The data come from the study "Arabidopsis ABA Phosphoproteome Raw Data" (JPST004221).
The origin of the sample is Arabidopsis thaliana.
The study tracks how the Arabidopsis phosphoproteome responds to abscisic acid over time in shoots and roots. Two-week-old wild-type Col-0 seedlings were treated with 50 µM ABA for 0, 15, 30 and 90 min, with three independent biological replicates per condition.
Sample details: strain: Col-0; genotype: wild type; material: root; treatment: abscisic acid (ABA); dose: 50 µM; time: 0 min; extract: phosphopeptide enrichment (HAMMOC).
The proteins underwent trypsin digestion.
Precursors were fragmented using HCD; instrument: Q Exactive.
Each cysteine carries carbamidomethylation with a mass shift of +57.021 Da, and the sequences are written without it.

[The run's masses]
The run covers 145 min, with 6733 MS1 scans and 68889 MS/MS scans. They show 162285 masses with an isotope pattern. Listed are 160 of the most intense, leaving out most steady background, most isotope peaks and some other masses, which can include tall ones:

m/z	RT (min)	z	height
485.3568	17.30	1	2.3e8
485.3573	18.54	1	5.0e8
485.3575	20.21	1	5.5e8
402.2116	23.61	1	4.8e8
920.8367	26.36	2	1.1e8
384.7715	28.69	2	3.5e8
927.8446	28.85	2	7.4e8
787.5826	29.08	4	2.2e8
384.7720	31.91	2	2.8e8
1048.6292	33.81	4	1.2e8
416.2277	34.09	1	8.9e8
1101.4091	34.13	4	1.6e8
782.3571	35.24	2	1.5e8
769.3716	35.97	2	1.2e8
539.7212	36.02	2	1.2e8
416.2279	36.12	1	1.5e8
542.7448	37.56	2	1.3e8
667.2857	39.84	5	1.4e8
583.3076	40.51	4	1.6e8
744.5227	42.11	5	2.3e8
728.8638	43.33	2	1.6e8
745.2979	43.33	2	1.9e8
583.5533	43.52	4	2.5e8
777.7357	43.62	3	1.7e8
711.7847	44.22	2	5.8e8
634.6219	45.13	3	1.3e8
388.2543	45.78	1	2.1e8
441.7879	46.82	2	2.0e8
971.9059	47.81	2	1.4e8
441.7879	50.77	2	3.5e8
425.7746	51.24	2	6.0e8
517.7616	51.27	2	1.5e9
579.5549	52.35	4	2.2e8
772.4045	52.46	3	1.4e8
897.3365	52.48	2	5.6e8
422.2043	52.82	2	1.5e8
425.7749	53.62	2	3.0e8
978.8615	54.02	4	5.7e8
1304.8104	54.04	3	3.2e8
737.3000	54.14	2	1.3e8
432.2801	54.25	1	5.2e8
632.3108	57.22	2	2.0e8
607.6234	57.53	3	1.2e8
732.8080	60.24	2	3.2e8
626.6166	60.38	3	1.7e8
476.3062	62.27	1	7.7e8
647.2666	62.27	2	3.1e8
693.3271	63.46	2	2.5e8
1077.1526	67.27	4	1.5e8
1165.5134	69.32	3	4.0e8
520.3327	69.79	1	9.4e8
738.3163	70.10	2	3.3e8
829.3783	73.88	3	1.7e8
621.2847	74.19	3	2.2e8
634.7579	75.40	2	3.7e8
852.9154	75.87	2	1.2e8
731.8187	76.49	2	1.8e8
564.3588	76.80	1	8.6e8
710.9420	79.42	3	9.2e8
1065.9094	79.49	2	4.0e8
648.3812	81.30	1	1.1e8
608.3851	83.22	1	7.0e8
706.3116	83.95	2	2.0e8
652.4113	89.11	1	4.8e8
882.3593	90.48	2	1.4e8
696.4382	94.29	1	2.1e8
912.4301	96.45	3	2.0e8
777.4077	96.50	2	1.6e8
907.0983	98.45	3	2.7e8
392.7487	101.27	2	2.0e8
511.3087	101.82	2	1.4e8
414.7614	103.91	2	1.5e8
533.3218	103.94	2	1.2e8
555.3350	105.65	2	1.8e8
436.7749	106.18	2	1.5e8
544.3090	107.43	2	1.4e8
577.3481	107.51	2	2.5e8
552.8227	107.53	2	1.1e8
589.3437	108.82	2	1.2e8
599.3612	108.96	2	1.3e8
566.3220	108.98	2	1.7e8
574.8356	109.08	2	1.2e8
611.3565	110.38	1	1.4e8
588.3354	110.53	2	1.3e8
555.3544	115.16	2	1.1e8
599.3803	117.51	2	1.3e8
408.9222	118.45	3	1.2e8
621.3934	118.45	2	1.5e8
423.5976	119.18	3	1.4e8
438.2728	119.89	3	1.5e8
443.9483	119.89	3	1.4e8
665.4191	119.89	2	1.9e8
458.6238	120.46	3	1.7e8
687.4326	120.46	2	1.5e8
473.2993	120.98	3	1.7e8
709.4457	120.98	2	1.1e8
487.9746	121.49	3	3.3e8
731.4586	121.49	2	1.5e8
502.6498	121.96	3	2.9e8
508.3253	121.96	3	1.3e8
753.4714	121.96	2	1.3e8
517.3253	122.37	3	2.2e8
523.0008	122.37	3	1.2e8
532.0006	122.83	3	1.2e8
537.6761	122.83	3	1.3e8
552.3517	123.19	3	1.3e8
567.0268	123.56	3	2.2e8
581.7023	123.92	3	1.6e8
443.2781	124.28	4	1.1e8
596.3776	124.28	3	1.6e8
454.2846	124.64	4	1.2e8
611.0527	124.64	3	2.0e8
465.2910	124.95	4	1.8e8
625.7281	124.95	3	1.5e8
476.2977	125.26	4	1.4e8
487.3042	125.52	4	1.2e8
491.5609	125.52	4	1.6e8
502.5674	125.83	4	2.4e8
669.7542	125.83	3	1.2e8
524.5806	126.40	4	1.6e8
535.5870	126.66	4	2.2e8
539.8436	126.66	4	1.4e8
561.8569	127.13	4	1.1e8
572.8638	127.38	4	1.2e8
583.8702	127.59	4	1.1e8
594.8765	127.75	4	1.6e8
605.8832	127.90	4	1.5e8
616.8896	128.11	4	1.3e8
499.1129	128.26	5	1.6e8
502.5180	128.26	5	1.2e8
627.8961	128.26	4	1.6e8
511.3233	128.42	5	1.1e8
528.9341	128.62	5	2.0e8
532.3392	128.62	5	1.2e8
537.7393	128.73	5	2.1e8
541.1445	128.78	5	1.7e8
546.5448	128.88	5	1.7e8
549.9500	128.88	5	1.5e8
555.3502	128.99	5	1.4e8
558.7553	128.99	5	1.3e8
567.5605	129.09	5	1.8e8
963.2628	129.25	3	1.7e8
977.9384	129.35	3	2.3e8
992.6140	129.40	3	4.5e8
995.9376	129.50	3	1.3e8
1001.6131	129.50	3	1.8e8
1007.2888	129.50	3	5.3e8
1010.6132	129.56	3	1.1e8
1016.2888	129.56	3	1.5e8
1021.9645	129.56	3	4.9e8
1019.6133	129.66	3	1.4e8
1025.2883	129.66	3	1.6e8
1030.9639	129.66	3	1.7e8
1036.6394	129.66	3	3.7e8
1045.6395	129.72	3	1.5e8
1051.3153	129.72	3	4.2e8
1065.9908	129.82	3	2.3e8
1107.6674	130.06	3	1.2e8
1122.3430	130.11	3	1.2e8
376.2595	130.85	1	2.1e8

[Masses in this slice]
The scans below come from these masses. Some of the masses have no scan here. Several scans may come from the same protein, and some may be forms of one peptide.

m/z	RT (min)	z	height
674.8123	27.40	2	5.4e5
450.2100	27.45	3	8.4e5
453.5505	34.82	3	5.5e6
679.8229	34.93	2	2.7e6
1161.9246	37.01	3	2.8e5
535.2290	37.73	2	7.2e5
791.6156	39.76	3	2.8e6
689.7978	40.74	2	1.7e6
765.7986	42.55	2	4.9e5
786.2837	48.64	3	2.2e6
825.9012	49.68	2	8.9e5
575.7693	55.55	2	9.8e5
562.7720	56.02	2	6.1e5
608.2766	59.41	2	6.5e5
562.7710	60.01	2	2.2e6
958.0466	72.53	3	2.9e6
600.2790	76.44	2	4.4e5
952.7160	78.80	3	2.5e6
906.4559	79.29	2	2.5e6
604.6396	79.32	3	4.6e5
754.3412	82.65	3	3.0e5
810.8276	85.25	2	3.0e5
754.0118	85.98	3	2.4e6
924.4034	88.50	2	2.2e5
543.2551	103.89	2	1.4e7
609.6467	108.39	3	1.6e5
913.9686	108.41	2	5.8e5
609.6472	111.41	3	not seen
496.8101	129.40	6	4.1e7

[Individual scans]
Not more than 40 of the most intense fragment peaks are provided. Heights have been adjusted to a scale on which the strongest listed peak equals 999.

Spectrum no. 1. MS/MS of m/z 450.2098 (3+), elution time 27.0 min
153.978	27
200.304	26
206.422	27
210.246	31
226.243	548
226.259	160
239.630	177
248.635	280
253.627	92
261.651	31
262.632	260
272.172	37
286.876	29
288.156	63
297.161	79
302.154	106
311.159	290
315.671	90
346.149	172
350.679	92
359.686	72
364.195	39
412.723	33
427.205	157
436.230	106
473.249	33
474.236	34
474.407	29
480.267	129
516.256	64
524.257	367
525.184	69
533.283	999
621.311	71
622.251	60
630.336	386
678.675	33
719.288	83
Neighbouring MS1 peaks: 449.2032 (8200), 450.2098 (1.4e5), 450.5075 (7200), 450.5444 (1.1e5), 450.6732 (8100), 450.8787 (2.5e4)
Likeliest peptide: NRSS[+79.9663]PPPPGGFR
Match confidence: 0.60
Alternatives: NRS[+79.9663]SPPPPGGFR, probability 0.30
The doubt is over which residue is modified.
Fragments explained for the leading candidate: {"533.283": "y5", "630.336": "y6", "524.257": "b5-H3PO4", "311.159": "b6-H3PO4(2+)", "262.632": "b5-H3PO4(2+)", "427.205": "b4-H3PO4", "436.230": "y4", "315.671": "y6(2+)", "719.288": "b6", "359.686": "b7-H3PO4(2+)", "621.311": "b6-H3PO4", "525.184": "b4", "516.256": "y5-NH3", "364.195": "y7(2+)", "412.723": "y8(2+)"}

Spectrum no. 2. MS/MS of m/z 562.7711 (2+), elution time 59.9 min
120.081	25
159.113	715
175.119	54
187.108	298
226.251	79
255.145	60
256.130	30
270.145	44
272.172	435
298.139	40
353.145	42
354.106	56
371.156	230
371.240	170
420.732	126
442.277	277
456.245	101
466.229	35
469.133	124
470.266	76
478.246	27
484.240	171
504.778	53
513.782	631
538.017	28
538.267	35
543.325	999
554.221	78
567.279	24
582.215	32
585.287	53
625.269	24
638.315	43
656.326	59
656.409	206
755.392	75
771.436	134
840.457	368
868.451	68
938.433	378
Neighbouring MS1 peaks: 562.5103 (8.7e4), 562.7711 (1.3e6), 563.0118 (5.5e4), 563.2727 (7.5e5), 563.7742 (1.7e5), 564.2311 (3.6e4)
Likeliest peptide: SVS[+79.9663]DITAVPR
Match confidence: 0.99
Peaks accounted for: {"543.325": "y5", "159.113": "a2", "513.782": "parent-H3PO4(2+)", "272.172": "y2", "938.433": "y8", "840.457": "y8-H3PO4", "187.108": "b2", "442.277": "y4", "371.156": "b4-H3PO4", "656.409": "y6", "484.240": "b5-H3PO4", "371.240": "y3", "771.436": "y7", "420.732": "y8-H3PO4(2+)", "469.133": "b4", "554.221": "a5", "470.266": "y9-H3PO4(2+)", "755.392": "b8-H3PO4", "255.145": "y2-NH3", "656.326": "b7-H3PO4", "354.106": "b3", "175.119": "y1", "585.287": "b6-H3PO4", "582.215": "b5", "256.130": "b3-H3PO4"}

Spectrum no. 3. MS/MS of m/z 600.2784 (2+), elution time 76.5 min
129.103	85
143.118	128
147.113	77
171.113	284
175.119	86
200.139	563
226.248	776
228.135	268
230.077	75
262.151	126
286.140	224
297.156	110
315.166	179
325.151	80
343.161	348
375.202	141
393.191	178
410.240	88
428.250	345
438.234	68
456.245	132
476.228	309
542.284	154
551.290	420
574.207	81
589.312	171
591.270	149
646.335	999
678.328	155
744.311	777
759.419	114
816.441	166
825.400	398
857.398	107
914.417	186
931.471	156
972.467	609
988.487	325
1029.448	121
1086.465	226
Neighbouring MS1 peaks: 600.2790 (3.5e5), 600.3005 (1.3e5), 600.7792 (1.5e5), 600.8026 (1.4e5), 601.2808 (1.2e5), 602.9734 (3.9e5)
Likeliest peptide: LGDGLGLT[+79.9663]MSR
Match confidence: 0.95
Peaks accounted for: {"646.335": "y6-H3PO4", "744.311": "y6", "551.290": "parent-H3PO4(2+)", "343.161": "b4", "428.250": "a5", "988.487": "y10-H3PO4", "476.228": "y4-H3PO4", "171.113": "b2", "228.135": "int(GLG)", "1086.465": "y10", "286.140": "b3", "914.417": "y8", "315.166": "a4", "393.191": "y3", "589.312": "y5-H3PO4", "816.441": "y8-H3PO4", "931.471": "y9-H3PO4", "591.270": "parent-H2O(2+)", "456.245": "b5", "143.118": "a2", "262.151": "y2", "1029.448": "y9", "759.419": "y7-H3PO4", "857.398": "y7", "175.119": "y1", "574.207": "y4", "325.151": "b4-H2O", "230.077": "int(GDG)", "438.234": "b5-H2O"}

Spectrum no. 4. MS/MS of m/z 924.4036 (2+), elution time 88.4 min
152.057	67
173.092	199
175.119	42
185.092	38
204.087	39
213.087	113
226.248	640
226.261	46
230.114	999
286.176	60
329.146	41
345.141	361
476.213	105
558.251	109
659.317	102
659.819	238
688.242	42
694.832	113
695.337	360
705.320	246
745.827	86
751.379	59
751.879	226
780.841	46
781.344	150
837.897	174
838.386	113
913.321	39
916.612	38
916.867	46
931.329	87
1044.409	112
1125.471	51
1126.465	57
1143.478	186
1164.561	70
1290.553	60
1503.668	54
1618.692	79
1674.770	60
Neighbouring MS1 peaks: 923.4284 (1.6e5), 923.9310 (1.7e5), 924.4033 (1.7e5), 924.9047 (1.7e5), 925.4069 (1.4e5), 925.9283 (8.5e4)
Likeliest peptide: NADEEEGGELVFGGVDPN
Match confidence: 0.90
Peaks accounted for: {"230.114": "y2", "345.141": "y3", "705.320": "y7", "1143.478": "b11", "213.087": "y2-NH3", "1044.409": "b10", "558.251": "y6", "931.329": "b9", "1618.692": "b16", "1290.553": "b12", "1126.465": "b11-NH3", "1503.668": "b15", "1125.471": "b11-H2O", "688.242": "b6", "329.146": "int(GGVD)", "913.321": "b9-H2O"}

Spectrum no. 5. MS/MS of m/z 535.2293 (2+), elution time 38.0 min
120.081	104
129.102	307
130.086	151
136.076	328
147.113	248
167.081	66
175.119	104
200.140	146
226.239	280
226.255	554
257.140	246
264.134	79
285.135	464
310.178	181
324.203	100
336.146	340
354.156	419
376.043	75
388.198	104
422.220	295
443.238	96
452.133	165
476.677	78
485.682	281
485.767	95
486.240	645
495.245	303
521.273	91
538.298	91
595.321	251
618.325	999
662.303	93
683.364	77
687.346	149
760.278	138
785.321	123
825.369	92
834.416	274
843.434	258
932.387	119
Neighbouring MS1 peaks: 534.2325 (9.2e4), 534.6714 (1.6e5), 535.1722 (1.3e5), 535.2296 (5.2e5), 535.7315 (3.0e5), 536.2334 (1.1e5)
Likeliest peptide: HFS[+79.9663]PPNYK
Match confidence: 0.99
Peaks accounted for: {"618.325": "y5", "486.240": "parent-H3PO4(2+)", "285.135": "b2", "354.156": "b3-H3PO4", "136.076": "immonium Y", "129.102": "y1-H2O", "834.416": "y7-H3PO4", "147.113": "y1", "257.140": "a2", "310.178": "y2", "452.133": "b3", "130.086": "y1-NH3", "687.346": "y6-H3PO4", "760.278": "b6", "785.321": "y6", "932.387": "y7", "120.081": "immonium F", "662.303": "b6-H3PO4", "825.369": "b7-H3PO4", "521.273": "y4"}

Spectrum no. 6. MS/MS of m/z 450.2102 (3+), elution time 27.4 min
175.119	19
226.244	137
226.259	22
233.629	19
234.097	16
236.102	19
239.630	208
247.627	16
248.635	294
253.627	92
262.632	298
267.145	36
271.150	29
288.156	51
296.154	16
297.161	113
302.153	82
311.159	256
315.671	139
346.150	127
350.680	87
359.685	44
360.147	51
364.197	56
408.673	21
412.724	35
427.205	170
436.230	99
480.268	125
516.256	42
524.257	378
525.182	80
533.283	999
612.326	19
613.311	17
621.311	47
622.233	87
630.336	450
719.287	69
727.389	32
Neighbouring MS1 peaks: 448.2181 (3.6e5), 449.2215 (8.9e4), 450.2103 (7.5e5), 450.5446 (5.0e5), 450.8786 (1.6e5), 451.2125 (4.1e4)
Likeliest peptide: NRS[+79.9663]SPPPPGGFR
Match confidence: 0.50
Alternatives: NRSS[+79.9663]PPPPGGFR, probability 0.45
The doubt is over which residue is modified.
Fragments explained for the leading candidate: {"533.283": "y5", "630.336": "y6", "524.257": "b5-H3PO4", "262.632": "b5-H3PO4(2+)", "311.159": "b6-H3PO4(2+)", "427.205": "b4-H3PO4", "315.671": "y6(2+)", "436.230": "y4", "622.233": "b5", "525.182": "b4", "719.287": "b6", "364.197": "y7(2+)", "360.147": "b6(2+)", "621.311": "b6-H3PO4", "359.685": "b7-H3PO4(2+)", "516.256": "y5-NH3", "267.145": "y5(2+)", "412.724": "y8(2+)", "727.389": "y7", "271.150": "b2", "408.673": "b7(2+)", "175.119": "y1", "613.311": "y6-NH3"}

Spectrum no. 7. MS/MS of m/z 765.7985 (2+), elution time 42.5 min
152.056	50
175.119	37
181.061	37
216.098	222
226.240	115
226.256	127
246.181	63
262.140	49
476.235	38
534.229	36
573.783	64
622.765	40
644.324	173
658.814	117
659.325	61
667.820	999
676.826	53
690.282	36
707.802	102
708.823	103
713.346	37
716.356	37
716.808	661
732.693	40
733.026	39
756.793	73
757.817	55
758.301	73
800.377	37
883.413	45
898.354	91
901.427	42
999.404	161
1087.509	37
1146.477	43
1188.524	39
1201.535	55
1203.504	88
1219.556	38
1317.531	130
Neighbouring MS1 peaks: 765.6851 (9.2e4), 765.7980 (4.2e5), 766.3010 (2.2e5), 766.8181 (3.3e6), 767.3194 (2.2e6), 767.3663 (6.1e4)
Likeliest peptide: STAS[+79.9663]S[+79.9663]DRFSGLDK
Match confidence: 0.10
Alternatives: S[+79.9663]TASSDRFS[+79.9663]GLDK, probability 0.10; STAS[+79.9663]SDRFS[+79.9663]GLDK, probability 0.10; S[+79.9663]TASS[+79.9663]DRFSGLDK, probability 0.05; other, probability 0.65
The doubt is over which residue is modified.
Fragments explained for the leading candidate: {"716.808": "parent-H3PO4(2+)", "756.793": "parent-H2O(2+)", "262.140": "y2", "622.765": "y11-H3PO4(2+)"}

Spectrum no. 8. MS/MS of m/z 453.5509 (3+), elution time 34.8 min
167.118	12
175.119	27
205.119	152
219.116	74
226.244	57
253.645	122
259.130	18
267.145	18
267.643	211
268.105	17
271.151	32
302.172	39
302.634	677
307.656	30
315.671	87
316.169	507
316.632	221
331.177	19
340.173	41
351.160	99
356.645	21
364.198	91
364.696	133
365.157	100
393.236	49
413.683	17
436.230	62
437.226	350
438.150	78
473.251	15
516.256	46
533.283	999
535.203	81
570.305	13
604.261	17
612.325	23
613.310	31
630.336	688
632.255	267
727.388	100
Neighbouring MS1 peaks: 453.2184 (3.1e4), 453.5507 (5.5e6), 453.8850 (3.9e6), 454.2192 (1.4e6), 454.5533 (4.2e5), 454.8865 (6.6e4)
Likeliest peptide: NRS[+79.9663]PPPPPGGFR
Match confidence: 0.99
Peaks accounted for: {"533.283": "y5", "630.336": "y6", "316.169": "b6-H3PO4(2+)", "437.226": "b4-H3PO4", "632.255": "b5", "316.632": "b5(2+)", "267.643": "b5-H3PO4(2+)", "364.696": "b7-H3PO4(2+)", "727.388": "y7", "365.157": "b6(2+)", "364.198": "y7(2+)", "315.671": "y6(2+)", "535.203": "b4", "438.150": "b3", "219.116": "b4-H3PO4(2+)", "436.230": "y4", "516.256": "y5-NH3", "340.173": "b3-H3PO4", "271.151": "b2", "613.310": "y6-NH3", "175.119": "y1", "356.645": "b6-NH3(2+)", "267.145": "y5(2+)", "604.261": "a5", "268.105": "b4(2+)", "413.683": "b7(2+)"}

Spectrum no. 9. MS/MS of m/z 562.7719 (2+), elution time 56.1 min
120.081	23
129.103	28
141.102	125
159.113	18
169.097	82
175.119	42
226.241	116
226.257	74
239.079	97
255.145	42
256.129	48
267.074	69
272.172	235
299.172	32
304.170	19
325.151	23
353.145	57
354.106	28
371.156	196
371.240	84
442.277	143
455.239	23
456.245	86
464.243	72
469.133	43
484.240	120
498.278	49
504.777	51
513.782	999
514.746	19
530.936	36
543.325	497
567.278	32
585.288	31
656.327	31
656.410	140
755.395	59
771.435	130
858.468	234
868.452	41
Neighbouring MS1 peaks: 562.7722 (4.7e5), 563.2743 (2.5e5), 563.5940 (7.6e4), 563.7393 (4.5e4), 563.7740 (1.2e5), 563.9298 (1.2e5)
Same precursor as scan 2, but 4 min earlier. A modification may sit on another residue here, which would move the fragments between the two sites. The peaks in common include scan 2's b4, y1, y2, y3, y4, y5, y6 and y7.
Likeliest peptide: S[+79.9663]VSDITAVPR
Match confidence: 0.99
Peaks accounted for: {"513.782": "parent-H3PO4(2+)", "543.325": "y5", "272.172": "y2", "858.468": "y8", "371.156": "b4-H3PO4", "442.277": "y4", "656.410": "y6", "771.435": "y7", "484.240": "b5-H3PO4", "239.079": "a2", "371.240": "y3", "169.097": "b2-H3PO4", "267.074": "b2", "755.395": "b8-H3PO4", "256.129": "b3-H3PO4", "469.133": "b4", "255.145": "y2-NH3", "175.119": "y1", "656.327": "b7-H3PO4", "585.288": "b6-H3PO4", "354.106": "b3"}

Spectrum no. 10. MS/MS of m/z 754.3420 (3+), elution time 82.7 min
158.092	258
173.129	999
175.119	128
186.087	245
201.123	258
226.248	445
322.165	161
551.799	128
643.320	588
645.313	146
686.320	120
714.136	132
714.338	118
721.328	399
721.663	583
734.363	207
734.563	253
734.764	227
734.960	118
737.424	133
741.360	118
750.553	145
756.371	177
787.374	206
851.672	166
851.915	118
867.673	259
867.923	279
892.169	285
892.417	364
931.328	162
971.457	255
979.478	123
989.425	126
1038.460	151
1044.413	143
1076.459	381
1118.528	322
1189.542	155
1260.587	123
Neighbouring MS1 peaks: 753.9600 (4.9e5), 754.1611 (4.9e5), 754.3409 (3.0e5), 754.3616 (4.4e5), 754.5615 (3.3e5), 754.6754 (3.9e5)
Relative to scan 4, this peptide measures about 413.21 Da heavier. Recurring here: scan 4's b9 and b10. Shifted by that mass: that scan's y2 to 643.320 (y5 here), y6 to 971.457 (y9 here), y7 to 1118.528 (y10 here).
Likeliest peptide: NADEEEGGELVFGGVDPN[+0.9840]HFK
Match confidence: 0.80
Alternatives: other, probability 0.20
Peaks accounted for: {"643.320": "y5", "1118.528": "y10", "158.092": "a2", "971.457": "y9", "186.087": "b2", "931.328": "b9", "322.165": "y5(2+)", "1038.460": "y19(2+)", "1044.413": "b10", "851.915": "y16(2+)"}

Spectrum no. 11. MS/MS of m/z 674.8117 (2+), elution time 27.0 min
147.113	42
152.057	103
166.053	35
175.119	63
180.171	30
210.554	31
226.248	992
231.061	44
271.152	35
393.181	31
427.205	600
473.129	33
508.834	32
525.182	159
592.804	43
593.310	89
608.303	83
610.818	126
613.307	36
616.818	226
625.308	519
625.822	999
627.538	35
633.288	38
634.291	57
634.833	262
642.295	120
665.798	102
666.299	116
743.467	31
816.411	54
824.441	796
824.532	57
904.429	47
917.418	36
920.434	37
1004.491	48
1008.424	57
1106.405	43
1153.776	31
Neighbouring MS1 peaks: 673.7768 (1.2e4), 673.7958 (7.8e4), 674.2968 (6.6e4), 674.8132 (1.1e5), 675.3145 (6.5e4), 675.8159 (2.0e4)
Likeliest peptide: NRSS[+79.9663]PPPPGGFR
Match confidence: 0.80
Alternatives: NRS[+79.9663]SPPPPGGFR, probability 0.05
The doubt is over which residue is modified.
Fragments explained for the leading candidate: {"625.822": "parent-H3PO4(2+)", "824.441": "y8", "427.205": "b4-H3PO4", "525.182": "b4", "666.299": "parent-NH3(2+)", "665.798": "parent-H2O(2+)", "175.119": "y1", "613.307": "y6-NH3", "271.152": "b2"}

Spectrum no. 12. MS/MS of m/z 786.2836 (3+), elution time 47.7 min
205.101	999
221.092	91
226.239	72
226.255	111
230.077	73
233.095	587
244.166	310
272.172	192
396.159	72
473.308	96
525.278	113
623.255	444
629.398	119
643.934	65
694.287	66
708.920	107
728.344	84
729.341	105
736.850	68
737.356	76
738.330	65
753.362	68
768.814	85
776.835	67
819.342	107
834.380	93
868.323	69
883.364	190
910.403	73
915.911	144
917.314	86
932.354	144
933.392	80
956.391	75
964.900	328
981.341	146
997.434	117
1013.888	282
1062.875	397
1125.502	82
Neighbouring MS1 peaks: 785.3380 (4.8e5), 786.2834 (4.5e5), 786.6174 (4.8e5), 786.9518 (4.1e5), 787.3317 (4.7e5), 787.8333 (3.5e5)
Likeliest peptide: TMYGATGDGS[+79.9663]S[+79.9663]S[+79.9663]DEEGVTKPK
Match confidence: 0.30
Alternatives: TMYGAT[+79.9663]GDGSS[+79.9663]S[+79.9663]DEEGVTKPK, probability 0.20; TMYGAT[+79.9663]GDGS[+79.9663]SS[+79.9663]DEEGVTKPK, probability 0.15; TMYGAT[+79.9663]GDGS[+79.9663]S[+79.9663]SDEEGVTKPK, probability 0.15; other, probability 0.20
The doubt is over which residue is modified.
Fragments explained for the leading candidate: {"205.101": "a2", "233.095": "b2", "1062.875": "y19(2+)", "244.166": "y2", "1013.888": "y19-H3PO4(2+)", "981.341": "y18(2+)", "932.354": "y18-H3PO4(2+)", "629.398": "y6", "708.920": "y19(3+)", "473.308": "y4", "221.092": "int(YG)", "917.314": "y16(2+)", "230.077": "int(GDG)", "396.159": "b3", "868.323": "y16-H3PO4(2+)"}

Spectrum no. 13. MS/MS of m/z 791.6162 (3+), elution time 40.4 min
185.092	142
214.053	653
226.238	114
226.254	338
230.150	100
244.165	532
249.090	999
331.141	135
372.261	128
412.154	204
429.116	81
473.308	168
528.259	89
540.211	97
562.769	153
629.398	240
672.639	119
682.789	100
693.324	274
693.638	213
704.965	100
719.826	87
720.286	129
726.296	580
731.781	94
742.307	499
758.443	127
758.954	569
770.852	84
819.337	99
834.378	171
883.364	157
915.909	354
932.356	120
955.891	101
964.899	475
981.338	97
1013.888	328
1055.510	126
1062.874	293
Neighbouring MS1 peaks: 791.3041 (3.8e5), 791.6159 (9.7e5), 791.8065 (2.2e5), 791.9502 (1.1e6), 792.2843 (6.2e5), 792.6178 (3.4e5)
Likeliest peptide: TM[+15.9949]YGATGDGS[+79.9663]S[+79.9663]S[+79.9663]DEEGVTKPK
Match confidence: 0.70
Alternatives: TM[+15.9949]YGAT[+79.9663]GDGSS[+79.9663]S[+79.9663]DEEGVTKPK, probability 0.05; other, probability 0.25
The doubt is over which residue is modified.
Fragments explained for the leading candidate: {"249.090": "b2", "758.954": "parent-H3PO4(3+)", "244.165": "y2", "1013.888": "y19-H3PO4(2+)", "1062.874": "y19(2+)", "629.398": "y6", "412.154": "b3", "473.308": "y4", "185.092": "b2-CH4SO", "372.261": "y3", "758.443": "y7", "932.356": "y18-H3PO4(2+)", "230.150": "int(TK)", "540.211": "b5", "981.338": "y18(2+)", "731.781": "y13-H3PO4(2+)"}

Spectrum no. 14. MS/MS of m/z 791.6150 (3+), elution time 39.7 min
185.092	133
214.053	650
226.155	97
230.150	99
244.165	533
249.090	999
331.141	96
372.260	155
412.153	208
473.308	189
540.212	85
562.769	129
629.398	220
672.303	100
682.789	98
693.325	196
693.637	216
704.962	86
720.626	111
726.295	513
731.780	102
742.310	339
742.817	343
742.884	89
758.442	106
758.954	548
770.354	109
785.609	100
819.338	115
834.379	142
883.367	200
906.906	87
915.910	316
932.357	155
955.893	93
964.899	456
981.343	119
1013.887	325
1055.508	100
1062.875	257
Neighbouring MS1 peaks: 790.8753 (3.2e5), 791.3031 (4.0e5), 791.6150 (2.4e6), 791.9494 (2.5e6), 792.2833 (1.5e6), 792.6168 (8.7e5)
Likeliest peptide: TM[+15.9949]YGATGDGS[+79.9663]S[+79.9663]S[+79.9663]DEEGVTKPK
Match confidence: 0.70
Alternatives: other, probability 0.30
Peaks accounted for: {"249.090": "b2", "758.954": "parent-H3PO4(3+)", "244.165": "y2", "1013.887": "y19-H3PO4(2+)", "1062.875": "y19(2+)", "629.398": "y6", "412.153": "b3", "473.308": "y4", "932.357": "y18-H3PO4(2+)", "372.260": "y3", "185.092": "b2-CH4SO", "981.343": "y18(2+)", "758.442": "y7", "731.780": "y13-H3PO4(2+)", "785.609": "parent-H2O(3+)", "230.150": "int(TK)", "226.155": "y2-H2O", "540.212": "b5"}

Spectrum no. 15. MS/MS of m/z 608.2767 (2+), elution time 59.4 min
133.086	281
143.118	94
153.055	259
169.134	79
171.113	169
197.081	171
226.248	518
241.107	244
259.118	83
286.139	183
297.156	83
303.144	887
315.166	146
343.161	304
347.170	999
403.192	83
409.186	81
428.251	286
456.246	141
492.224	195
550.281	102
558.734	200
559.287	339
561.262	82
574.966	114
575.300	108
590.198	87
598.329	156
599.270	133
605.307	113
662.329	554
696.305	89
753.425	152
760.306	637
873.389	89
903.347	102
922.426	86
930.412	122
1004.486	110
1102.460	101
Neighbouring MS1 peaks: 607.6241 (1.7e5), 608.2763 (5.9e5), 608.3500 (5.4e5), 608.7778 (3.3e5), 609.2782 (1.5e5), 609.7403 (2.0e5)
Against scan 3, the neutral mass is about 16.00 Da heavier. Shared peaks include scan 3's b2, b3, b4 and b5. Moved by the same mass: that scan's y3 to 409.186, y4 to 590.198, y6 to 760.306, y7 to 873.389, y8 to 930.412.
Likeliest peptide: LGDGLGLT[+79.9663]M[+15.9949]SR
Match confidence: 0.80
Alternatives: LGDGLGLTM[+15.9949]S[+79.9663]R, probability 0.20
The doubt is over which residue is modified.
Fragments explained for the leading candidate: {"760.306": "y6", "662.329": "y6-H3PO4", "559.287": "parent-H3PO4(2+)", "343.161": "b4", "428.251": "a5", "492.224": "y4-H3PO4", "286.139": "b3", "171.113": "b2", "315.166": "a4", "456.246": "b5", "599.270": "parent-H2O(2+)", "930.412": "y8", "605.307": "y5-H3PO4", "1004.486": "y10-H3PO4", "1102.460": "y10", "143.118": "a2", "696.305": "y6-CH4SO", "873.389": "y7", "590.198": "y4", "409.186": "y3"}

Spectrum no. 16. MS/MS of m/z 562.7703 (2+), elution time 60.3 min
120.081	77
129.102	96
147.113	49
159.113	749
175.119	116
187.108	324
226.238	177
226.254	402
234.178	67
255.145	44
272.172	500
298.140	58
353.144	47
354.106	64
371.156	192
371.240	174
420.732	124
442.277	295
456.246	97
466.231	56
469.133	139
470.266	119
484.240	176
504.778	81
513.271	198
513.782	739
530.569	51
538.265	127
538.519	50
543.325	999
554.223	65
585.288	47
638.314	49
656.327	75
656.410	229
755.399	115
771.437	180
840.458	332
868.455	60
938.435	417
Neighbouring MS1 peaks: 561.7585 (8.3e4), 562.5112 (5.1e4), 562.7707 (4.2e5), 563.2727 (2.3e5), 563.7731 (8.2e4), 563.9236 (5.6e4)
Same precursor as scan 2 and at about the same time. Recurring here: that scan's y1, y2, y3, y4, y5, y6, y7 and y8.
Likeliest peptide: SVS[+79.9663]DITAVPR
Match confidence: 0.99
Peaks accounted for: {"543.325": "y5", "159.113": "a2", "513.782": "parent-H3PO4(2+)", "272.172": "y2", "938.435": "y8", "840.458": "y8-H3PO4", "187.108": "b2", "442.277": "y4", "656.410": "y6", "371.156": "b4-H3PO4", "771.437": "y7", "484.240": "b5-H3PO4", "371.240": "y3", "469.133": "b4", "420.732": "y8-H3PO4(2+)", "470.266": "y9-H3PO4(2+)", "175.119": "y1", "755.399": "b8-H3PO4", "656.327": "b7-H3PO4", "354.106": "b3", "585.288": "b6-H3PO4", "255.145": "y2-NH3"}

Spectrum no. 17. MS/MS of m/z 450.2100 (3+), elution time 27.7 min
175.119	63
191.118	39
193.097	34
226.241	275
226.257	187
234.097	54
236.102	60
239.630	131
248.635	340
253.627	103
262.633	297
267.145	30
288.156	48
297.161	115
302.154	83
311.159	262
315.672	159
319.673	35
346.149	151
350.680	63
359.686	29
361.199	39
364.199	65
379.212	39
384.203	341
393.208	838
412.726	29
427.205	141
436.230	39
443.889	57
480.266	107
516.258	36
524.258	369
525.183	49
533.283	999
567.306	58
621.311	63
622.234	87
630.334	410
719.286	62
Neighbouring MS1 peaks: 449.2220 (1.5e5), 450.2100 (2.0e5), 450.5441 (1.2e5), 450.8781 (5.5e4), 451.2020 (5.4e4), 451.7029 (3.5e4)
Likeliest peptide: NRSS[+79.9663]PPPPGGFR
Match confidence: 0.55
Alternatives: NRS[+79.9663]SPPPPGGFR, probability 0.45
The doubt is over which residue is modified.
Fragments explained for the leading candidate: {"533.283": "y5", "630.334": "y6", "524.258": "b5-H3PO4", "262.633": "b5-H3PO4(2+)", "311.159": "b6-H3PO4(2+)", "315.672": "y6(2+)", "427.205": "b4-H3PO4", "622.234": "b5", "364.199": "y7(2+)", "621.311": "b6-H3PO4", "175.119": "y1", "719.286": "b6", "525.183": "b4", "436.230": "y4", "379.212": "y3", "361.199": "y3-H2O", "516.258": "y5-NH3", "267.145": "y5(2+)", "412.726": "y8(2+)", "359.686": "b7-H3PO4(2+)"}

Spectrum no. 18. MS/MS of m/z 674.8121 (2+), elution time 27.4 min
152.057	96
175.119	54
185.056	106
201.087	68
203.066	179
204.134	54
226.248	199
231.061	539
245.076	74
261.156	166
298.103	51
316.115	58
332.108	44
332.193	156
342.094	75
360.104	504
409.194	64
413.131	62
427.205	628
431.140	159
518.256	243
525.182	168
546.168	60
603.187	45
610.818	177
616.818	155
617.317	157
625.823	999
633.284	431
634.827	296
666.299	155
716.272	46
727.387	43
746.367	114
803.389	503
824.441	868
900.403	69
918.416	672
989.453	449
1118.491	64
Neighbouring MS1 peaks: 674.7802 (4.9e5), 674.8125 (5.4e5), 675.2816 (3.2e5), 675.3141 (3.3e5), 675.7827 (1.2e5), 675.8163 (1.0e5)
Likeliest peptide: NRSS[+79.9663]PPPPGGFR
Match confidence: 0.85
Alternatives: other, probability 0.15
Peaks accounted for: {"625.823": "parent-H3PO4(2+)", "824.441": "y8", "427.205": "b4-H3PO4", "525.182": "b4", "666.299": "parent-NH3(2+)", "175.119": "y1", "727.387": "y7"}

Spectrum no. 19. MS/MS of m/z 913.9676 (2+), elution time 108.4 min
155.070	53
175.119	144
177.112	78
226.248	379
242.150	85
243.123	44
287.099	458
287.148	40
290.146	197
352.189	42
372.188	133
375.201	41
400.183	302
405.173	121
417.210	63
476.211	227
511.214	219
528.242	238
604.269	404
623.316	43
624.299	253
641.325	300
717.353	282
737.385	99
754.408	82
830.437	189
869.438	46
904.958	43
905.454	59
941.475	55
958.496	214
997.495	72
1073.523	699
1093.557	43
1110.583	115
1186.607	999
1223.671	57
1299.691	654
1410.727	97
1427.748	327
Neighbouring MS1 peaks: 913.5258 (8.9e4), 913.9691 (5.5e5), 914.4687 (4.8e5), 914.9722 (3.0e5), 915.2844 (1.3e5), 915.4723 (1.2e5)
Likeliest peptide: DGNLQIIDQLIQADDR
Match confidence: 0.99
Peaks accounted for: {"1186.607": "y10", "1073.523": "y9", "1299.691": "y11", "287.099": "b3", "604.269": "y5", "1427.748": "y12", "400.183": "b4", "641.325": "b6", "717.353": "y6", "624.299": "b6-NH3", "528.242": "b5", "476.211": "y4", "511.214": "b5-NH3", "958.496": "y8", "290.146": "y2", "830.437": "y7", "175.119": "y1", "372.188": "a4", "405.173": "y3", "1110.583": "b10", "737.385": "b7-NH3", "1410.727": "y12-NH3", "242.150": "int(LQ)", "754.408": "b7", "997.495": "b9", "905.454": "parent-NH3(2+)", "1223.671": "b11", "941.475": "y8-NH3", "869.438": "b8", "904.958": "parent-H2O(2+)", "623.316": "b6-H2O", "1093.557": "b10-NH3"}

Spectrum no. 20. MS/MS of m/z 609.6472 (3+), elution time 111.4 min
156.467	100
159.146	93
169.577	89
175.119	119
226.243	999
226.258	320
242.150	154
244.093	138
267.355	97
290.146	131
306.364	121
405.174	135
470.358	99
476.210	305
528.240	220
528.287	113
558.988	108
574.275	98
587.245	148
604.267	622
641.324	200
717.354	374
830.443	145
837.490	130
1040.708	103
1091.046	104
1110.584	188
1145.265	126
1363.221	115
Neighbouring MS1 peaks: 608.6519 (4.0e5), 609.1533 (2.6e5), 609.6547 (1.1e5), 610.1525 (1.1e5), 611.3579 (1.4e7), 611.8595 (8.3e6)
Same neutral mass as scan 19, in a different charge state, but 3 min later. The peaks in common include that scan's b10, y1, y2, y3, y4, y5, y6 and y7.
Likeliest peptide: DGNLQIIDQLIQADDR
Match confidence: 0.99
Peaks accounted for: {"604.267": "y5", "717.354": "y6", "476.210": "y4", "528.240": "b5", "641.324": "b6", "1110.584": "b10", "242.150": "int(LQ)", "587.245": "y5-NH3", "830.443": "y7", "244.093": "int(DQ)", "405.174": "y3", "290.146": "y2", "175.119": "y1"}

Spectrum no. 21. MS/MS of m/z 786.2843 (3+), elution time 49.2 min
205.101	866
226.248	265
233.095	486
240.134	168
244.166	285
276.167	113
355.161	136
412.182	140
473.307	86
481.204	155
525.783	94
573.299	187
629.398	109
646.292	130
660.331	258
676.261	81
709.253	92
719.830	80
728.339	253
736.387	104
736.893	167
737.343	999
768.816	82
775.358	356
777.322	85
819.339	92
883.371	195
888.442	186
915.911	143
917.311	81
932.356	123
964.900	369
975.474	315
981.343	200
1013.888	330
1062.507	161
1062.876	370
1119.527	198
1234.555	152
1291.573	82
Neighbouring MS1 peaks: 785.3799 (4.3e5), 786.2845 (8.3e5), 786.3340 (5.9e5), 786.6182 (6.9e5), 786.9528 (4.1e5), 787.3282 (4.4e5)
Likeliest peptide: TMYGATGDGS[+79.9663]S[+79.9663]S[+79.9663]DEEGVTKPK
Match confidence: 0.30
Alternatives: TMYGAT[+79.9663]GDGSS[+79.9663]S[+79.9663]DEEGVTKPK, probability 0.20; TMYGAT[+79.9663]GDGS[+79.9663]SS[+79.9663]DEEGVTKPK, probability 0.15; TMYGAT[+79.9663]GDGS[+79.9663]S[+79.9663]SDEEGVTKPK, probability 0.15; other, probability 0.20
The doubt is over which residue is modified.
Fragments explained for the leading candidate: {"205.101": "a2", "233.095": "b2", "1062.876": "y19(2+)", "1013.888": "y19-H3PO4(2+)", "244.166": "y2", "981.343": "y18(2+)", "932.356": "y18-H3PO4(2+)", "629.398": "y6", "473.307": "y4", "917.311": "y16(2+)"}

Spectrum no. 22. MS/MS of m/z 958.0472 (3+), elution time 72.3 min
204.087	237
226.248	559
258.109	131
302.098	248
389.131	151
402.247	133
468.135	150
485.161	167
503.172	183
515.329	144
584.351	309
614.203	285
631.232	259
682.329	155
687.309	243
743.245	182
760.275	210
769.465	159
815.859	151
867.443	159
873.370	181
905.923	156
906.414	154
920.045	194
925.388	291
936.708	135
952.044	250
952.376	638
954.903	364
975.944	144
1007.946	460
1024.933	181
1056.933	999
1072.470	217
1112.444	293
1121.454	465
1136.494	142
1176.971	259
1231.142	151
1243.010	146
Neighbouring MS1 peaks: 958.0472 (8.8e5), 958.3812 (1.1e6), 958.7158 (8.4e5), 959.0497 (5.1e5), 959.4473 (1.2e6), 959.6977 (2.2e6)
Likeliest peptide: GEDSNQEGM[+15.9949]YDQEFEDDGKS[+79.9663]LNLR
Match confidence: 0.99
Peaks accounted for: {"1056.933": "y17(2+)", "952.376": "parent-NH3(3+)", "1121.454": "y18(2+)", "1007.946": "y17-H3PO4(2+)", "954.903": "y15(2+)", "584.351": "y5-H3PO4", "1112.444": "y18-H2O(2+)", "925.388": "parent-H3PO4(3+)", "614.203": "b6-NH3", "631.232": "b6", "1176.971": "y19-NH3(2+)", "952.044": "parent-H2O(3+)", "302.098": "b3", "687.309": "y11(2+)", "1072.470": "y18-H3PO4(2+)", "760.275": "b7", "503.172": "b5", "743.245": "b7-NH3", "873.370": "y14(2+)", "1024.933": "y17-CH4SO(2+)", "485.161": "b5-H2O", "769.465": "y7-H3PO4", "867.443": "y7", "905.923": "y15-H3PO4(2+)", "682.329": "y5", "815.859": "y13(2+)", "389.131": "b4", "515.329": "y4", "1136.494": "y19-H3PO4(2+)", "936.708": "parent-CH4SO(3+)", "402.247": "y3", "258.109": "int(QE)"}

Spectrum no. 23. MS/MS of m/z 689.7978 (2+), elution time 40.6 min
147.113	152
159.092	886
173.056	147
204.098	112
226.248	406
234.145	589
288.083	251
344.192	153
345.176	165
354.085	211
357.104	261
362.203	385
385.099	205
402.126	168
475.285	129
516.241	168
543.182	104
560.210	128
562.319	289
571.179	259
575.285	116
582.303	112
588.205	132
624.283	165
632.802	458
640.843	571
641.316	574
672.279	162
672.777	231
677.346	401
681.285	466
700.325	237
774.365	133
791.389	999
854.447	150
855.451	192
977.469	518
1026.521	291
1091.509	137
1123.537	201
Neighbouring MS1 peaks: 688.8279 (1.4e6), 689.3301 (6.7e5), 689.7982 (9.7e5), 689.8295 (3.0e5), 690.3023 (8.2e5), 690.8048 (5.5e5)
Likeliest peptide: KS[+79.9663]YVNDETQSK
Match confidence: 0.35
Alternatives: KSY[+79.9663]VNDETQSK, probability 0.25; other, probability 0.40
The doubt is over which residue is modified.
Fragments explained for the leading candidate: {"234.145": "y2", "681.285": "parent-NH3(2+)", "362.203": "y3", "345.176": "y3-NH3", "672.279": "b5", "344.192": "y3-H2O", "147.113": "y1"}

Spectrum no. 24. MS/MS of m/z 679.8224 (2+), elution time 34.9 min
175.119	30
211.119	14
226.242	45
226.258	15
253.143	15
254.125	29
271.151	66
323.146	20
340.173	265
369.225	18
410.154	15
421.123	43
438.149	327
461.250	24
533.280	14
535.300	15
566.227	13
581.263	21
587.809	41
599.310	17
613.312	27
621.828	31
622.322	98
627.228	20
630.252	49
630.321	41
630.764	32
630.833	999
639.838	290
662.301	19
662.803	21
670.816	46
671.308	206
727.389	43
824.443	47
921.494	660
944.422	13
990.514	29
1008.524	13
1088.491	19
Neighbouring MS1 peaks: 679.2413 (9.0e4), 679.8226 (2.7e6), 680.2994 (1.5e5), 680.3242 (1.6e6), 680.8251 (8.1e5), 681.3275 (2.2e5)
Same neutral mass as scan 8, at another charge and at about the same time. Shared peaks include that scan's b2, b3, y1, y5 and y7.
Likeliest peptide: NRS[+79.9663]PPPPPGGFR
Match confidence: 0.99
Peaks accounted for: {"630.833": "parent-H3PO4(2+)", "921.494": "y9", "438.149": "b3", "340.173": "b3-H3PO4", "671.308": "parent-NH3(2+)", "271.151": "b2", "824.443": "y8", "670.816": "parent-H2O(2+)", "421.123": "b3-NH3", "727.389": "y7", "175.119": "y1", "990.514": "y10-H3PO4", "254.125": "b2-NH3", "613.312": "y6-NH3", "461.250": "y9(2+)", "1088.491": "y10", "410.154": "a3", "253.143": "b2-H2O", "533.280": "y5"}

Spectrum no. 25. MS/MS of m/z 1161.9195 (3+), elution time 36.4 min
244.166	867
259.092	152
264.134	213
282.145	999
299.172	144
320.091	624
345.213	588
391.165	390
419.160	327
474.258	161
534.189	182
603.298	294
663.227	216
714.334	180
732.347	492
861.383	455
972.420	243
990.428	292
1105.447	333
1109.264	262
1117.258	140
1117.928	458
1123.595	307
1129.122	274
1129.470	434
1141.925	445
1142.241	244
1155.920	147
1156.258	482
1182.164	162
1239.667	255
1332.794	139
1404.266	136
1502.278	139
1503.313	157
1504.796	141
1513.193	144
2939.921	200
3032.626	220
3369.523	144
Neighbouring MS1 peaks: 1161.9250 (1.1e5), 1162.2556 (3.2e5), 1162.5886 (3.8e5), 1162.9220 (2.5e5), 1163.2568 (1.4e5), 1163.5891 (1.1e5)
Likeliest peptide: none found

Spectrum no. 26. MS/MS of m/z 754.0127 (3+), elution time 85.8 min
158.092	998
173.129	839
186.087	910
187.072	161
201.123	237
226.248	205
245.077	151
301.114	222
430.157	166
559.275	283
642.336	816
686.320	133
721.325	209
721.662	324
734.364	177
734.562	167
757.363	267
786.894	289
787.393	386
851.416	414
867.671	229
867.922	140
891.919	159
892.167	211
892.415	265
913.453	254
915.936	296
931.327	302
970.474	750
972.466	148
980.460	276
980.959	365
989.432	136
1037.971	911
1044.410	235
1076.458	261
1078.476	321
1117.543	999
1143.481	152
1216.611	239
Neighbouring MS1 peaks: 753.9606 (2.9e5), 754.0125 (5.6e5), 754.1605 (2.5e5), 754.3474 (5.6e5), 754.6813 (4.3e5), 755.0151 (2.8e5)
Against scan 4, this peptide measures about 412.22 Da heavier. Shared peaks include scan 4's b9, b10 and b11. Moved by the same mass: that scan's y2 to 642.336 (y5 here), y3 to 757.363 (y6 here), y6 to 970.474 (y9 here), y7 to 1117.543 (y10 here).
Likeliest peptide: NADEEEGGELVFGGVDPNHFK
Match confidence: 0.99
Peaks accounted for: {"1117.543": "y10", "158.092": "a2", "1037.971": "y19(2+)", "186.087": "b2", "642.336": "y5", "970.474": "y9", "851.416": "y16(2+)", "787.393": "y15(2+)+i", "980.959": "y18(2+)+i", "931.327": "b9", "915.936": "y17(2+)", "786.894": "y15(2+)", "559.275": "y10(2+)", "980.460": "y18(2+)", "757.363": "y6", "913.453": "y8", "1216.611": "y11", "1044.410": "b10", "301.114": "b3", "430.157": "b4", "187.072": "int(AD)", "1143.481": "b11", "245.077": "int(DE)"}

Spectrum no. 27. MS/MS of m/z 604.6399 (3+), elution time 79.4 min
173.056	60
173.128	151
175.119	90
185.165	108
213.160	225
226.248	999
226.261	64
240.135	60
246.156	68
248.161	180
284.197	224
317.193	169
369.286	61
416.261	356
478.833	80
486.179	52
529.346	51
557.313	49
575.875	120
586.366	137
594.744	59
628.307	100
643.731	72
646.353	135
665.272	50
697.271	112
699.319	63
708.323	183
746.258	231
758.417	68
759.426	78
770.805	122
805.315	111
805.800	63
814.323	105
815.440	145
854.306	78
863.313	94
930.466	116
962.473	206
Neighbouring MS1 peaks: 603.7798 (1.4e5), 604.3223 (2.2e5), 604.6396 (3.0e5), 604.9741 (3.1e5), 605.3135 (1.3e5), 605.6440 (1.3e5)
Likeliest peptide: VLAICGPGNN[+0.9840]GGDGLVAAR
Match confidence: 0.98
Peaks accounted for: {"416.261": "y4", "213.160": "b2", "284.197": "b3", "708.323": "y15(2+)", "317.193": "y3", "815.440": "y9", "586.366": "y6", "930.466": "y10", "185.165": "a2", "628.307": "y14(2+)", "175.119": "y1", "246.156": "y2", "758.417": "y8", "699.319": "y15-H2O(2+)", "529.346": "y5", "557.313": "b5"}

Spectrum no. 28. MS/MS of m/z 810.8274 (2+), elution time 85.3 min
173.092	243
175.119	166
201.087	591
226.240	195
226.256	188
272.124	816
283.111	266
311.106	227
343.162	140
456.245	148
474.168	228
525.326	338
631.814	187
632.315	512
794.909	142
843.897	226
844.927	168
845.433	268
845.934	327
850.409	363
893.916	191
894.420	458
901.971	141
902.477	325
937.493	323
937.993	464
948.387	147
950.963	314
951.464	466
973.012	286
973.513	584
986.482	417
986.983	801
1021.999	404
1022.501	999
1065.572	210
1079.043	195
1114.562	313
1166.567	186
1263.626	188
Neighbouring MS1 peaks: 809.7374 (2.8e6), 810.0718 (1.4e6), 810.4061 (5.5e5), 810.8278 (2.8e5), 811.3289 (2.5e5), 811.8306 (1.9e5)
Likeliest peptide: M[+15.9949]YYQAPS[+79.9663]EFGFGK
Match confidence: 0.90
Peaks accounted for: {"850.409": "y8-H3PO4", "283.111": "a2", "474.168": "b3", "311.106": "b2", "948.387": "y8"}

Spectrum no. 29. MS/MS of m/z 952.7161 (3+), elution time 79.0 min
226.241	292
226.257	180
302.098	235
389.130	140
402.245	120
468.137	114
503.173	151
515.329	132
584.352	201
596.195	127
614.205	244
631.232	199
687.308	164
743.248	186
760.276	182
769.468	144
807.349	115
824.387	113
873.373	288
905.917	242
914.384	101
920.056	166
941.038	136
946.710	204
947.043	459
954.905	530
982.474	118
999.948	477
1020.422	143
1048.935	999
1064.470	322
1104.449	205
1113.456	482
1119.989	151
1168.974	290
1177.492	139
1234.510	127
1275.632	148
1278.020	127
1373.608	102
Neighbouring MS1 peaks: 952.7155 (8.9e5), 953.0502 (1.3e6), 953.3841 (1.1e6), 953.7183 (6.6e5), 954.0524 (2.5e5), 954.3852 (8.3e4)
Relative to scan 22, the neutral mass is about 15.99 Da lighter. Recurring here: that scan's b5, b6, b7, y3, y4, y11(2+), y14(2+) and y15(2+). Moved by the same mass, divided by the ion's charge: scan 22's y17(2+) to 1048.935, y18(2+) to 1113.456.
Likeliest peptide: GEDSNQEGMYDQEFEDDGKS[+79.9663]LNLR
Match confidence: 0.99
Peaks accounted for: {"1048.935": "y17(2+)", "954.905": "y15(2+)", "1113.456": "y18(2+)", "999.948": "y17-H3PO4(2+)", "947.043": "parent-NH3(3+)", "1064.470": "y18-H3PO4(2+)", "1168.974": "y19-NH3(2+)", "873.373": "y14(2+)", "614.205": "b6-NH3", "905.917": "y15-H3PO4(2+)", "302.098": "b3", "1104.449": "y18-H2O(2+)", "946.710": "parent-H2O(3+)", "584.352": "y5-H3PO4", "631.232": "b6", "743.248": "b7-NH3", "760.276": "b7", "920.056": "parent-H3PO4(3+)", "687.308": "y11(2+)", "503.173": "b5", "1275.632": "y11-H3PO4", "769.468": "y7-H3PO4", "1020.422": "y16(2+)", "389.130": "b4", "1177.492": "y19(2+)", "515.329": "y4", "1234.510": "y20(2+)", "1278.020": "y21(2+)", "402.245": "y3", "982.474": "y8", "807.349": "y13-NH3(2+)", "824.387": "y14-H3PO4(2+)", "1373.608": "y11"}

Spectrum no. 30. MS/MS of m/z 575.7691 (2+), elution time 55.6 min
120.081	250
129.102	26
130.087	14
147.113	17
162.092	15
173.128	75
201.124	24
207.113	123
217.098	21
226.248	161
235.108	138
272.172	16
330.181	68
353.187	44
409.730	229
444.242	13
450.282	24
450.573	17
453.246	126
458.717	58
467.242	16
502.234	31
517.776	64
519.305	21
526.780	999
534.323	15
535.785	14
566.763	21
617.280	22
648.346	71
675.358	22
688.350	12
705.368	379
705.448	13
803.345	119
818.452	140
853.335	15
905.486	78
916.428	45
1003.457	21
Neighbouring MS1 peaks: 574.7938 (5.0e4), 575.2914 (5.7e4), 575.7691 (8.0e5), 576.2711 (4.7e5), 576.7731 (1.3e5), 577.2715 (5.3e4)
Likeliest peptide: FSIGES[+79.9663]FRK
Match confidence: 0.99
Peaks accounted for: {"526.780": "parent-H3PO4(2+)", "705.368": "y6-H3PO4", "120.081": "immonium F", "409.730": "y7-H3PO4(2+)", "818.452": "y7-H3PO4", "235.108": "b2", "453.246": "y8-H3PO4(2+)", "207.113": "a2", "803.345": "y6", "905.486": "y8-H3PO4", "173.128": "int(SI-CO)", "648.346": "y5-H3PO4", "330.181": "b3-H2O", "458.717": "y7(2+)", "916.428": "y7", "353.187": "y6-H3PO4(2+)", "502.234": "y8(2+)", "129.102": "y1-H2O", "450.282": "y3", "201.124": "int(SI)", "617.280": "y4", "1003.457": "y8", "566.763": "parent-H2O(2+)", "519.305": "y4-H3PO4", "217.098": "b2-H2O", "147.113": "y1", "130.087": "y1-NH3"}

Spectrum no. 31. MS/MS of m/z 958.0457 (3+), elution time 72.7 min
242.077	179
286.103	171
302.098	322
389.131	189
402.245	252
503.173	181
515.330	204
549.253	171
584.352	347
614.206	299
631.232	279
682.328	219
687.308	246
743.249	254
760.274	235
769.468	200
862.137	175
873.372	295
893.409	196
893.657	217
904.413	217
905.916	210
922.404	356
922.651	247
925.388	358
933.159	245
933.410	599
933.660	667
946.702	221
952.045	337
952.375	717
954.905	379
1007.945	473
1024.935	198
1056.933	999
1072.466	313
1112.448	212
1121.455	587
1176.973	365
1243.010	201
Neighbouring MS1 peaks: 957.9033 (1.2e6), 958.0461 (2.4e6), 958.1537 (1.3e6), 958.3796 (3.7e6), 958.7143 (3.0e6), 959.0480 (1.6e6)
Same precursor as scan 22 and at about the same time. Shared peaks include that scan's y3, y4, y5, y11(2+), y14(2+), y15(2+), y17(2+) and y18(2+).
Likeliest peptide: GEDSNQEGM[+15.9949]YDQEFEDDGKS[+79.9663]LNLR
Match confidence: 0.99
Peaks accounted for: {"1056.933": "y17(2+)", "952.375": "parent-NH3(3+)", "1121.455": "y18(2+)", "1007.945": "y17-H3PO4(2+)", "954.905": "y15(2+)", "1176.973": "y19-NH3(2+)", "925.388": "parent-H3PO4(3+)", "584.352": "y5-H3PO4", "952.045": "parent-H2O(3+)", "302.098": "b3", "1072.466": "y18-H3PO4(2+)", "614.206": "b6-NH3", "873.372": "y14(2+)", "631.232": "b6", "743.249": "b7-NH3", "402.245": "y3", "687.308": "y11(2+)", "760.274": "b7", "682.328": "y5", "1112.448": "y18-H2O(2+)", "905.916": "y15-H3PO4(2+)", "515.330": "y4", "769.468": "y7-H3PO4", "1024.935": "y17-CH4SO(2+)", "389.131": "b4", "503.173": "b5", "549.253": "y9(2+)"}

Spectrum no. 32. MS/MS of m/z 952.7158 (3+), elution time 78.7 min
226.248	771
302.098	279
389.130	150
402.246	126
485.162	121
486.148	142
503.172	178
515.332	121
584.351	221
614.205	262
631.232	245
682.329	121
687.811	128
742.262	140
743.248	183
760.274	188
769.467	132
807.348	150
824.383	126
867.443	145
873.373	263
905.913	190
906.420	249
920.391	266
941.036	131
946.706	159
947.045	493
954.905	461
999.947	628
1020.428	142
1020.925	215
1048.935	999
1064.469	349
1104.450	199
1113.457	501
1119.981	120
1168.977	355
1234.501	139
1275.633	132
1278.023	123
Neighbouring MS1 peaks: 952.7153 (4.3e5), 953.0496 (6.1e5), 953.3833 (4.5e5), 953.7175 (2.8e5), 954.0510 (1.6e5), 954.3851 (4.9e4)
Same precursor as scan 29 and at about the same time. The peaks in common include scan 29's y4, y14(2+), y15(2+), y16(2+), y17(2+), y18(2+), y20(2+) and y21(2+).
Likeliest peptide: GEDSNQEGMYDQEFEDDGKS[+79.9663]LNLR
Match confidence: 0.99
Peaks accounted for: {"1048.935": "y17(2+)", "999.947": "y17-H3PO4(2+)", "1113.457": "y18(2+)", "947.045": "parent-NH3(3+)", "954.905": "y15(2+)", "1168.977": "y19-NH3(2+)", "1064.469": "y18-H3PO4(2+)", "302.098": "b3", "873.373": "y14(2+)", "614.205": "b6-NH3", "906.420": "y15-H3PO4(2+)+i", "631.232": "b6", "584.351": "y5-H3PO4", "1020.925": "y16(2+)+i", "1104.450": "y18-H2O(2+)", "905.913": "y15-H3PO4(2+)", "760.274": "b7", "743.248": "b7-NH3", "503.172": "b5", "946.706": "parent-H2O(3+)", "389.130": "b4", "807.348": "y13-NH3(2+)", "867.443": "y7", "1020.428": "y16(2+)", "486.148": "b5-NH3", "742.262": "b7-H2O", "1234.501": "y20(2+)", "1275.633": "y11-H3PO4", "769.467": "y7-H3PO4", "402.246": "y3", "824.383": "y14-H3PO4(2+)", "1278.023": "y21(2+)", "485.162": "b5-H2O", "515.332": "y4", "682.329": "y5"}

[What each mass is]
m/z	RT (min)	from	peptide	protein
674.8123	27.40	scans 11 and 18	NRSS[+79.9663]PPPPGGFR	hypothetical protein (A0A7G2FGC5)
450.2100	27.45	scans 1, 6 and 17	NRSS[+79.9663]PPPPGGFR (site uncertain)	hypothetical protein (A0A7G2FGC5)
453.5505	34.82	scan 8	NRS[+79.9663]PPPPPGGFR	a variant or close relative of hypothetical protein (A0A7G2FGC5)
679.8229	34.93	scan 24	NRS[+79.9663]PPPPPGGFR	a variant or close relative of hypothetical protein (A0A7G2FGC5)
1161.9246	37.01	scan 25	unlabelled	-
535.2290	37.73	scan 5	HFS[+79.9663]PPNYK	hypothetical protein (A0A7G2FGC5)
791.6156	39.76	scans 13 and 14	TM[+15.9949]YGATGDGS[+79.9663]S[+79.9663]S[+79.9663]DEEGVTKPK (uncertain)	TWD40-1, if the peptide is right
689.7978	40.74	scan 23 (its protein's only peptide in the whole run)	KS[+79.9663]YVNDETQSK (only a guess)	SQS2, if the peptide is right (rests on one peptide)
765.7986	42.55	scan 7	STAS[+79.9663]S[+79.9663]DRFSGLDK (only a guess)	ATL42, if the peptide is right
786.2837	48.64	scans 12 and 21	TMYGATGDGS[+79.9663]S[+79.9663]S[+79.9663]DEEGVTKPK (site uncertain)	TWD40-1
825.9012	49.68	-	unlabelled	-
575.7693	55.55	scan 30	FSIGES[+79.9663]FRK	ATL42
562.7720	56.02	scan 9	S[+79.9663]VSDITAVPR	ATL42
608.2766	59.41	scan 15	LGDGLGLT[+79.9663]M[+15.9949]SR (site uncertain)	TWD40-1
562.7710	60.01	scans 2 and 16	SVS[+79.9663]DITAVPR	ATL42
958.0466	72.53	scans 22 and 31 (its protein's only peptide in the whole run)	GEDSNQEGM[+15.9949]YDQEFEDDGKS[+79.9663]LNLR	F7F22.4 (Q9SHN6) (rests on one peptide)
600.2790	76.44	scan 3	LGDGLGLT[+79.9663]MSR	TWD40-1
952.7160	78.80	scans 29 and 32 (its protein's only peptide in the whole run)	GEDSNQEGMYDQEFEDDGKS[+79.9663]LNLR	F7F22.4 (Q9SHN6) (rests on one peptide)
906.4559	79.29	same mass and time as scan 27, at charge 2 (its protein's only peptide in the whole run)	VLAICGPGNN[+0.9840]GGDGLVAAR	PPOX1 (rests on one peptide)
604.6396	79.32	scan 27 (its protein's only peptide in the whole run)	VLAICGPGNN[+0.9840]GGDGLVAAR	PPOX1 (rests on one peptide)
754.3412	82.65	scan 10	NADEEEGGELVFGGVDPN[+0.9840]HFK (uncertain)	APA1, if the peptide is right
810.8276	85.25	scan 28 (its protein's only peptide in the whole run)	M[+15.9949]YYQAPS[+79.9663]EFGFGK	ERD15 (rests on one peptide)
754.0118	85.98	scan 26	NADEEEGGELVFGGVDPNHFK	APA1
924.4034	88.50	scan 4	NADEEEGGELVFGGVDPN	APA1
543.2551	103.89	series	likely an ethoxylated polymer, one of a series with steps of C2H4O	-
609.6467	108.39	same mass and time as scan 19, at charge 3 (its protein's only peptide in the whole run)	DGNLQIIDQLIQADDR	hypothetical protein (A0A7G2EQ97) (rests on one peptide)
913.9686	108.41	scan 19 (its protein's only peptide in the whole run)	DGNLQIIDQLIQADDR	hypothetical protein (A0A7G2EQ97) (rests on one peptide)
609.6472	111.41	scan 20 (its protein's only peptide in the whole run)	DGNLQIIDQLIQADDR	hypothetical protein (A0A7G2EQ97) (rests on one peptide)
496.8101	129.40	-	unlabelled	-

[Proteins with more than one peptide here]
- Scans 1, 5, 6, 8, 11, 17, 18 and 24: 3 peptides of hypothetical protein (AT9943_LOCUS21987, A0A7G2FGC5) or of its close relatives.
- Scans 2, 9, 16 and 30: 2 peptides of E3 ubiquitin-protein ligase ATL42 (ATL42, Q5XF85). These scans cover residues 221-229 and 359-368 of its 432 residues. Scan 7 may belong here too.
- Scans 3, 12, 15 and 21: 2 peptides of Transducin/WD40 repeat-like superfamily protein (TWD40-1, F4J0P2). These scans cover residues 1131-1151 and 1180-1190 of its 1614 residues. Scans 13 and 14 may belong here too.
- Scans 4 and 26: 2 peptides of Aspartic proteinase A1 (APA1, O65390). These scans cover residues 227-247 of its 506 residues. Scan 10 may belong here too.